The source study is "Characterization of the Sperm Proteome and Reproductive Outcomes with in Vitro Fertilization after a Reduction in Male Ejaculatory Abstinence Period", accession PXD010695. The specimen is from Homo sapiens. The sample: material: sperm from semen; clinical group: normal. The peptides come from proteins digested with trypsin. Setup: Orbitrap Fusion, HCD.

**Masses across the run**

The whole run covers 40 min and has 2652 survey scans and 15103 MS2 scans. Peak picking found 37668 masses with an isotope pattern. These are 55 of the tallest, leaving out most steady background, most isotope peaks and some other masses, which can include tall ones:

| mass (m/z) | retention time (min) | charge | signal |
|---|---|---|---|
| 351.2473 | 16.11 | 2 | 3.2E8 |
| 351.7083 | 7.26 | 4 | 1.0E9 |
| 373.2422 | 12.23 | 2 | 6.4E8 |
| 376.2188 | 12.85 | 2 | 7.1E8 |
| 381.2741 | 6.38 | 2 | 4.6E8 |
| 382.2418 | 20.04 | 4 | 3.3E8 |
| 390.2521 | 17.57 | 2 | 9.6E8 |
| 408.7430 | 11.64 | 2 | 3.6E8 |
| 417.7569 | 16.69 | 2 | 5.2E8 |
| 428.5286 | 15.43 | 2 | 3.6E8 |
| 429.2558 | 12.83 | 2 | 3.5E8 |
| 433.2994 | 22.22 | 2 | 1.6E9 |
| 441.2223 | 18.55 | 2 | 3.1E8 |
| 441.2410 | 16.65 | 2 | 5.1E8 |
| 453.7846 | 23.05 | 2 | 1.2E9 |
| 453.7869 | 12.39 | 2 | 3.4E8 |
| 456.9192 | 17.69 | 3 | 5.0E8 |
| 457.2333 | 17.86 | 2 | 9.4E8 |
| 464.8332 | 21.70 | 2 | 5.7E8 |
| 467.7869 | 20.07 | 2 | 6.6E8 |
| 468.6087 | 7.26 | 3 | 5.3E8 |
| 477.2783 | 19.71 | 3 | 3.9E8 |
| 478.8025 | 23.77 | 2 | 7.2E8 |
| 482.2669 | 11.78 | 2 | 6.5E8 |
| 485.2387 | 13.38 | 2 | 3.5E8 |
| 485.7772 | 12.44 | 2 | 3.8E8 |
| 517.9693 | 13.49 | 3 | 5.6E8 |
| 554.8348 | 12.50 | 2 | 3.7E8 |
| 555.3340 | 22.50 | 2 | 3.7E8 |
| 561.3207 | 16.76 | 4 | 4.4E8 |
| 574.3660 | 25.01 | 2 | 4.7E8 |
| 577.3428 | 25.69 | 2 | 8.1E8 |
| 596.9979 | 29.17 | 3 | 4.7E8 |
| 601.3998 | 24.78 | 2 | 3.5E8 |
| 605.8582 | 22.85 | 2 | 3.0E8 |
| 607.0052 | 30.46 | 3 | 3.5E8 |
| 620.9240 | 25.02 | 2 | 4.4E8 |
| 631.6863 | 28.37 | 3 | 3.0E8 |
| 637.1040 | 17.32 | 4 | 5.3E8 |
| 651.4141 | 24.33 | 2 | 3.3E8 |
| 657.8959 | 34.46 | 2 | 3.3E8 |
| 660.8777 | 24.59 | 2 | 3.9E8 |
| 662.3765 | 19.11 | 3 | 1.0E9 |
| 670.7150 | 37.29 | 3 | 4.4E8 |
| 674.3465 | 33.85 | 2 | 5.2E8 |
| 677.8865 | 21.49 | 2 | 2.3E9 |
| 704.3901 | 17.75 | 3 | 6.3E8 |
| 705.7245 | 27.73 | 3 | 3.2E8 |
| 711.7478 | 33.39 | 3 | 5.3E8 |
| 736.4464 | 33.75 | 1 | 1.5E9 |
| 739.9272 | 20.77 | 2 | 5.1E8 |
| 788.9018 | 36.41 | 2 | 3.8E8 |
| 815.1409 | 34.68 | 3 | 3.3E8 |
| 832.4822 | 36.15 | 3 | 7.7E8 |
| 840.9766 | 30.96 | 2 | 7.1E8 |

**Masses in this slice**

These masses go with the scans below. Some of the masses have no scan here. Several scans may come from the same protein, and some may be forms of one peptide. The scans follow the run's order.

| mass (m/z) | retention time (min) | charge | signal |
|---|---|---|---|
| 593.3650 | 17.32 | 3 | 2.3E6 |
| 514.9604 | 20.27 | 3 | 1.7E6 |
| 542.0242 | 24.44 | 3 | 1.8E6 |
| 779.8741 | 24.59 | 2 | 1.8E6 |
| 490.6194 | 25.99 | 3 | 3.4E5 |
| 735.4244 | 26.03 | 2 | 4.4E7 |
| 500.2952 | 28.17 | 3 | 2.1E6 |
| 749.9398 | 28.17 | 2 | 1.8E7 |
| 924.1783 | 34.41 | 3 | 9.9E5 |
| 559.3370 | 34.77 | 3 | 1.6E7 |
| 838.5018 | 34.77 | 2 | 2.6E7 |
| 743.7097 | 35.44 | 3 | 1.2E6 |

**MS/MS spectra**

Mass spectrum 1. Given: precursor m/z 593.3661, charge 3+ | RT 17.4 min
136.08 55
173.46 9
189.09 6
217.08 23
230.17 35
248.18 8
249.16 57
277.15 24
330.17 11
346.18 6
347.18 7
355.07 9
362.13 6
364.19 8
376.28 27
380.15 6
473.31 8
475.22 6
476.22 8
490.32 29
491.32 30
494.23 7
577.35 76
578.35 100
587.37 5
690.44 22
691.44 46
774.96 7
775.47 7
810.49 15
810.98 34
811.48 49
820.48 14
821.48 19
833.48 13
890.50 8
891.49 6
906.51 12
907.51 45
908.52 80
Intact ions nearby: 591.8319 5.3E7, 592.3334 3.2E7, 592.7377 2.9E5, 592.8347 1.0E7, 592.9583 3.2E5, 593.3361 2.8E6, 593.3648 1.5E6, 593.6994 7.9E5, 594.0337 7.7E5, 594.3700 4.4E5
Assignment: (+229.16)-SAISK(+229.16)PTC(+57.02)VK(+229.16), low, 60%
Protein: X-linked retinitis pigmentosa GTPase regulator (RPGR, Q92834), if the peptide is right
Peak identities:
230.17 tag ion
376.28 y1
473.31 b5++
587.37 precursor-H2O+++
833.48 y5

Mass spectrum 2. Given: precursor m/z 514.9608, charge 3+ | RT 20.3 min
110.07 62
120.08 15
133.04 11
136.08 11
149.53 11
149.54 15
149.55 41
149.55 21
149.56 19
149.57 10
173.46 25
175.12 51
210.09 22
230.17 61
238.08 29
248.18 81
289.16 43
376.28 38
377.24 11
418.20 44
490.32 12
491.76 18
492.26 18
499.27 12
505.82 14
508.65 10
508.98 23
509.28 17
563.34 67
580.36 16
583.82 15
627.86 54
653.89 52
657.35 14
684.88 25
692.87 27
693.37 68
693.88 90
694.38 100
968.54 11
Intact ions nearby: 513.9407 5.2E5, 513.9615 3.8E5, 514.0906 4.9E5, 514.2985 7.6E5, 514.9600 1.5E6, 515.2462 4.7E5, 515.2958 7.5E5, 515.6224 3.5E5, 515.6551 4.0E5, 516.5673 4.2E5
Assignment: (+229.16)-FLYK(+229.16)DENR, very high, 99%
Protein: RNA-binding protein 12B (RBM12B, Q8IXT5)
Peak identities:
120.08 imm(F)
136.08 imm(Y)
175.12 y1
230.17 tag ion
289.16 y2
377.24 b1
418.20 y3
490.32 b2
505.82 b4++
509.28 precursor-NH3+++
563.34 b5++
583.82 y7++
627.86 b6++
684.88 b7++

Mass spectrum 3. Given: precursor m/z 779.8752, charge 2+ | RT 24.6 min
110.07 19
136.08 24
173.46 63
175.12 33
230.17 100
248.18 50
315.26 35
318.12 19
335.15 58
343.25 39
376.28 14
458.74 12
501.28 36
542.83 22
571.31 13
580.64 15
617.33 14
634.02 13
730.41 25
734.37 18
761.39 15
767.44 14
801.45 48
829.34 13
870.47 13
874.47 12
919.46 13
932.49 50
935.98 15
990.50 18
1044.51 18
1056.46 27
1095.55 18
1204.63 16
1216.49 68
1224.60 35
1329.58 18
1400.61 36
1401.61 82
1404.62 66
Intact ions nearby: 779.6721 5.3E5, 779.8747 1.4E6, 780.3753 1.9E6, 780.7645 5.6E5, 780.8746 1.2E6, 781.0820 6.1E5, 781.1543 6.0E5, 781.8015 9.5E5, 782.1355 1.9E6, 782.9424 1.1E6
Assignment: (+229.16)-IC(+57.02)GGLAMYEC(+57.02)R, very high, 99%
Protein: Ubiquitin carboxyl-terminal hydrolase CYLD (CYLD, Q9NQC7)
Peak identities:
136.08 imm(Y)
175.12 y1
230.17 tag ion
315.26 a1
318.12 y2-NH3
335.15 y2
343.25 b1
617.33 b4
730.41 b5
801.45 b6
829.34 y6
932.49 b7
1056.46 y9
1095.55 b8
1216.49 y10
1224.60 b9

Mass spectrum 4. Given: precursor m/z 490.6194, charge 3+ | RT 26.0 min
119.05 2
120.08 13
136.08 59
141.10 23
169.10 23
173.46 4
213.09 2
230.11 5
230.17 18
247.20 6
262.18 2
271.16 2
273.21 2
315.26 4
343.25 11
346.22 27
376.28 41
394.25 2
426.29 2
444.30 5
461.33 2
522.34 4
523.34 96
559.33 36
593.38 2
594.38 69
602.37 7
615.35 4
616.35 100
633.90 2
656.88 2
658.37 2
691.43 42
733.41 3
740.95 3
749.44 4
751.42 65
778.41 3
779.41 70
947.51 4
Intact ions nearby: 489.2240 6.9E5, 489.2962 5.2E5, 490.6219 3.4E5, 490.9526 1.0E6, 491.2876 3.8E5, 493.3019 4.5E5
Assignment: (+229.16)-LTDGYPAFK(+229.16), very high, 99%
Protein: Protein SPMIP9 (SPMIP9, Q96LM6)
Peak identities:
120.08 imm(F)
136.08 imm(Y)
141.10 PA-CO internal
169.10 PA internal
230.17 tag ion
262.18 y2++
315.26 a1
343.25 b1
346.22 y4++
376.28 y1
426.29 b2-H2O
444.30 b2
523.34 y2
559.33 b3
594.38 y3
616.35 b4
691.43 y4
751.42 a5
779.41 b5
947.51 b7

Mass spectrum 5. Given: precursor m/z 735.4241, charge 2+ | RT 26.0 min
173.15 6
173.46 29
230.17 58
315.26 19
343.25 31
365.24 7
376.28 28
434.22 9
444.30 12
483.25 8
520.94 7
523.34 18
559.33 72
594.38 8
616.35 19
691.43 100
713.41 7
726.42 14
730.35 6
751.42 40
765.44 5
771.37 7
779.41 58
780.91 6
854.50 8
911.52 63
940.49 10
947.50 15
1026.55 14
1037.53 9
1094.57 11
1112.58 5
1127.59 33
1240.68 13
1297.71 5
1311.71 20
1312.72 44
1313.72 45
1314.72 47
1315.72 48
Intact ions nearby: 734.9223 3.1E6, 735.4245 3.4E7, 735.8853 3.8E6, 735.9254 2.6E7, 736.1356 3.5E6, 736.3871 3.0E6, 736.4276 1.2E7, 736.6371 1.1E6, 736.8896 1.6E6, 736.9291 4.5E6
The same neutral mass as scan 4, at another charge and at about the same time. Recurring here: that scan's b3, b4, b5, b7, y1, y2, y3 and y4.
Assignment: (+229.16)-LTDGYPAFK(+229.16), very high, 99%
Protein: Protein SPMIP9 (SPMIP9, Q96LM6)
Peak identities:
230.17 tag ion
315.26 a1
343.25 b1
376.28 y1
444.30 b2
523.34 y2
559.33 b3
594.38 y3
616.35 b4
691.43 y4
726.42 precursor-H2O++
751.42 a5
779.41 b5
854.50 y5
911.52 y6
947.50 b7
1026.55 y7
1094.57 b8
1127.59 y8

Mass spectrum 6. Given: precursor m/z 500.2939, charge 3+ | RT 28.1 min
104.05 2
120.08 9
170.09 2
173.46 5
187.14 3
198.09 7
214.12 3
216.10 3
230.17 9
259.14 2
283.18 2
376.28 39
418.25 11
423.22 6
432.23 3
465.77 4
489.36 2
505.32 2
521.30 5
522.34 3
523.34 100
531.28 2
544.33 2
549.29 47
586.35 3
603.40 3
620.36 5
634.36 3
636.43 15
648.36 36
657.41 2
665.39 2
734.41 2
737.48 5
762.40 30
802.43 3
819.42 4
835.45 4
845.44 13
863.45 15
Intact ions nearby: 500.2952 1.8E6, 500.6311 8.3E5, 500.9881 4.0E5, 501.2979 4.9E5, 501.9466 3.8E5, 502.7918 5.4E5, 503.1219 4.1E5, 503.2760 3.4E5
Assignment: (+229.16)-STMVNTLFK(+229.16), very high, 99%
Protein: Septin-12 (SEPTIN12, Q8IYM1)
Peak identities:
104.05 imm(M)
120.08 imm(F)
198.09 NT-H2O internal
214.12 VN internal
216.10 NT internal
230.17 tag ion
376.28 y1
418.25 b2
521.30 a3
523.34 y2
531.28 b3-H2O
549.29 b3
620.36 a4
636.43 y3
648.36 b4
734.41 a5
737.48 y4
762.40 b5
835.45 a6
845.44 b6-H2O
863.45 b6

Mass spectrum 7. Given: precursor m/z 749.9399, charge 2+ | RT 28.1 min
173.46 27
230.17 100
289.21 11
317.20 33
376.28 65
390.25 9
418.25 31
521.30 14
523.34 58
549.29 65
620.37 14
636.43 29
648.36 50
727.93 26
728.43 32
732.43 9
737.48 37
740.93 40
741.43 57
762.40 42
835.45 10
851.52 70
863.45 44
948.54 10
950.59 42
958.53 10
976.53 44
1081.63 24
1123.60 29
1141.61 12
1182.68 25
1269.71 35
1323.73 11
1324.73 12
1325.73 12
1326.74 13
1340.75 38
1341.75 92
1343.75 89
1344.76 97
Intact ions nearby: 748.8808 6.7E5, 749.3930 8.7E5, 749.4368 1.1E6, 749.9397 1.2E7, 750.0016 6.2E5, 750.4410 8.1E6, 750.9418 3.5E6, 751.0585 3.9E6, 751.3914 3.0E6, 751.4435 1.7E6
The same neutral mass as scan 6, at another charge and at about the same time. The peaks in common include that scan's b3, b4, b5, b6, y1, y2, y3 and y4.
Assignment: (+229.16)-STMVNTLFK(+229.16), very high, 99%
Protein: Septin-12 (SEPTIN12, Q8IYM1)
Peak identities:
230.17 tag ion
289.21 a1
317.20 b1
376.28 y1
390.25 a2
418.25 b2
521.30 a3
523.34 y2
549.29 b3
620.37 a4
636.43 y3
648.36 b4
737.48 y4
740.93 precursor-H2O++
741.43 precursor-NH3++
762.40 b5
835.45 a6
851.52 y5
863.45 b6
948.54 a7
950.59 y6
958.53 b7-H2O
976.53 b7
1081.63 y7
1123.60 b8
1182.68 y8

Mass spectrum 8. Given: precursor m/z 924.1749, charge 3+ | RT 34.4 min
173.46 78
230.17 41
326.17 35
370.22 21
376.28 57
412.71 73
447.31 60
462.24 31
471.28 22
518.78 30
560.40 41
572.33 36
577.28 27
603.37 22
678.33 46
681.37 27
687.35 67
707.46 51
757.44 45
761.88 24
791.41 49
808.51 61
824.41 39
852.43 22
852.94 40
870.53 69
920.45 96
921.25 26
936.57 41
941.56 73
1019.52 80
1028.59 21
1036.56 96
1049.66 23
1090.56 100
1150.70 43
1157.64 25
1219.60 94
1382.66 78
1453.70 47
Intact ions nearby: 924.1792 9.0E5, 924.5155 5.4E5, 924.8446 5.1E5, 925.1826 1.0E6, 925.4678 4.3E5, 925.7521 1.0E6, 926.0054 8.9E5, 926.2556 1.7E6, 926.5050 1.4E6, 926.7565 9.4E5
Assignment: (+229.16)-VGADN(+0.98)HVLPLDC(+57.02)VTLQTFLAK(+229.16), very high, 99%
Protein: Glycogen debranching enzyme (AGL, P35573)
Peak identities:
230.17 tag ion
326.17 PLD internal
376.28 y1
412.71 b6++
447.31 y2
462.24 b7++
518.78 b8++
560.40 y3
572.33 b4
681.37 b11++
687.35 b5
707.46 y4
808.51 y5
824.41 b6
852.43 b14-H2O++
852.94 b14-H2O++ iso1
936.57 y6
1036.56 b8
1049.66 y7
1150.70 y8

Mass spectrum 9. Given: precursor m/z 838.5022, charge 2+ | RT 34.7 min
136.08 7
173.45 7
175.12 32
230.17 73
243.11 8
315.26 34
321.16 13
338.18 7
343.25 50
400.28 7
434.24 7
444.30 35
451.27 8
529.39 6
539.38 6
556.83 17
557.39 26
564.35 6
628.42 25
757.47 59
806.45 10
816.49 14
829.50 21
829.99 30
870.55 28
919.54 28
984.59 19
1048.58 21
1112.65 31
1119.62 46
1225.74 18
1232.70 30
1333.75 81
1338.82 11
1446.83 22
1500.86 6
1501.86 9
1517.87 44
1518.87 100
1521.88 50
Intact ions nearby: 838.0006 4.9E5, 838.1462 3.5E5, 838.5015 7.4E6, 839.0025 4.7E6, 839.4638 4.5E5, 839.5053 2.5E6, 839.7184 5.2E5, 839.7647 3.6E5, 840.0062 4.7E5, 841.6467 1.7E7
Assignment: (+229.16)-LTLAELNQILYR, very high, 99%
Protein: Glycogen debranching enzyme (AGL, P35573)
Peak identities:
136.08 imm(Y)
175.12 y1
230.17 tag ion
243.11 NQ internal
315.26 a1
321.16 y2-NH3
338.18 y2
343.25 b1
434.24 y3-NH3
444.30 b2
451.27 y3
529.39 a3
539.38 b3-H2O
557.39 b3
564.35 y4
628.42 b4
757.47 b5
806.45 y6
829.50 precursor-H2O++
829.99 precursor-NH3++
870.55 b6
919.54 y7
984.59 b7
1048.58 y8
1112.65 b8
1119.62 y9
1225.74 b9
1232.70 y10
1333.75 y11
1338.82 b10

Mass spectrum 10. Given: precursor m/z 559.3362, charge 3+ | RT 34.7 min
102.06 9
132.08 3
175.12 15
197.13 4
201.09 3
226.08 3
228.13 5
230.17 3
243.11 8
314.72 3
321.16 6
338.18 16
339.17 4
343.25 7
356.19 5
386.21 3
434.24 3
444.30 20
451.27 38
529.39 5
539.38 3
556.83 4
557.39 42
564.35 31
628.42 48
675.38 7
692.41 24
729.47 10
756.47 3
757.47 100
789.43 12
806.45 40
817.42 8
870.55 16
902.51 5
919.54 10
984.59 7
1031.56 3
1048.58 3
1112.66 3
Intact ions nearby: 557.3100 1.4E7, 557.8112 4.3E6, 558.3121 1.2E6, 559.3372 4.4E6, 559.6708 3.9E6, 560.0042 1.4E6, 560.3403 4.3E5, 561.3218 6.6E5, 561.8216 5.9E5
The same neutral mass as scan 9, in a different charge state and at about the same time. Shared peaks include scan 9's b8, y1, y2, y3, y4, y6, y7 and y8.
Assignment: (+229.16)-LTLAELNQILYR, very high, 99%
Protein: Glycogen debranching enzyme (AGL, P35573)
Peak identities:
102.06 imm(E)
175.12 y1
201.09 AE internal
228.13 LN internal
230.17 tag ion
243.11 NQ internal
321.16 y2-NH3
338.18 y2
343.25 b1
356.19 LNQ internal
434.24 y3-NH3
444.30 b2
451.27 y3
529.39 a3
539.38 b3-H2O
557.39 b3
564.35 y4
628.42 b4
675.38 y5-NH3
692.41 y5
729.47 a5
757.47 b5
789.43 y6-NH3
806.45 y6
870.55 b6
902.51 y7-NH3
919.54 y7
984.59 b7
1031.56 y8-NH3
1048.58 y8
1112.66 b8

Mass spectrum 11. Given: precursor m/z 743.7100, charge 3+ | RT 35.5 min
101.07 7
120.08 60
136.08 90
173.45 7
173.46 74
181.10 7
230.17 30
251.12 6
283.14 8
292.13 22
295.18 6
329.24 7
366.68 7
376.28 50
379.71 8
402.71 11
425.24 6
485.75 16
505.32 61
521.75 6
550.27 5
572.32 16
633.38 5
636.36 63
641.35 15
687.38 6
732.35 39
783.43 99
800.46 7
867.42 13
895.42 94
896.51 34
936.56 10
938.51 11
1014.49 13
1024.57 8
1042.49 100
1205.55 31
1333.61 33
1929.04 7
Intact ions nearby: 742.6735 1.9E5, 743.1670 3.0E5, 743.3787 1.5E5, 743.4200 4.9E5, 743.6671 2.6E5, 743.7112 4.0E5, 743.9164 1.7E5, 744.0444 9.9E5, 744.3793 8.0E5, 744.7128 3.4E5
Assignment: (+229.16)-VQDC(+57.02)YFYQIFMEK(+229.16), very high, 99%
Protein: Ubiquitin carboxyl-terminal hydrolase CYLD (CYLD, Q9NQC7)
Peak identities:
101.07 imm(Q)
120.08 imm(F)
136.08 imm(Y)
230.17 tag ion
292.13 YQ internal
329.24 b1
376.28 y1
505.32 y2
572.32 b3
636.36 y3
732.35 b4
783.43 y4
867.42 a5
895.42 b5
896.51 y5
1014.49 a6
1024.57 y6
1042.49 b6
1205.55 b7
1333.61 b8

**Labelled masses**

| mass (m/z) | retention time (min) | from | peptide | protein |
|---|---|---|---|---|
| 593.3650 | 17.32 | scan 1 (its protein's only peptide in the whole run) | (+229.16)-SAISK(+229.16)PTC(+57.02)VK(+229.16) (uncertain) | RPGR, if the peptide is right (rests on one peptide) |
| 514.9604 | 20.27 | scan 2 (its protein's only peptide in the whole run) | (+229.16)-FLYK(+229.16)DENR | RBM12B (rests on one peptide) |
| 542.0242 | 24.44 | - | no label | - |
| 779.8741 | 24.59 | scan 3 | (+229.16)-IC(+57.02)GGLAMYEC(+57.02)R | CYLD |
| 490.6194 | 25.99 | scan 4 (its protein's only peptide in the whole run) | (+229.16)-LTDGYPAFK(+229.16) | SPMIP9 (rests on one peptide) |
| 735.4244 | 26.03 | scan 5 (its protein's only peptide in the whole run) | (+229.16)-LTDGYPAFK(+229.16) | SPMIP9 (rests on one peptide) |
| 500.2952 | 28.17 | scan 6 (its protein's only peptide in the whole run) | (+229.16)-STMVNTLFK(+229.16) | SEPTIN12 (rests on one peptide) |
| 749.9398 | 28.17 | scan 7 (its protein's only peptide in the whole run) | (+229.16)-STMVNTLFK(+229.16) | SEPTIN12 (rests on one peptide) |
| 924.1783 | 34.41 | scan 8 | (+229.16)-VGADN(+0.98)HVLPLDC(+57.02)VTLQTFLAK(+229.16) | AGL |
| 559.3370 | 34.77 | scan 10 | (+229.16)-LTLAELNQILYR | AGL |
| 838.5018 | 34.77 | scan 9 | (+229.16)-LTLAELNQILYR | AGL |
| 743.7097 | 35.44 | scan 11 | (+229.16)-VQDC(+57.02)YFYQIFMEK(+229.16) | CYLD |

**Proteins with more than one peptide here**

- Scans 3 and 11: 2 peptides of Ubiquitin carboxyl-terminal hydrolase CYLD (CYLD, Q9NQC7). These scans cover residues 709-721 and 790-800 of its 956 residues.
- Scans 8, 9 and 10: 2 peptides of Glycogen debranching enzyme (AGL, P35573). These scans cover residues 115-135 and 899-910 of its 1532 residues.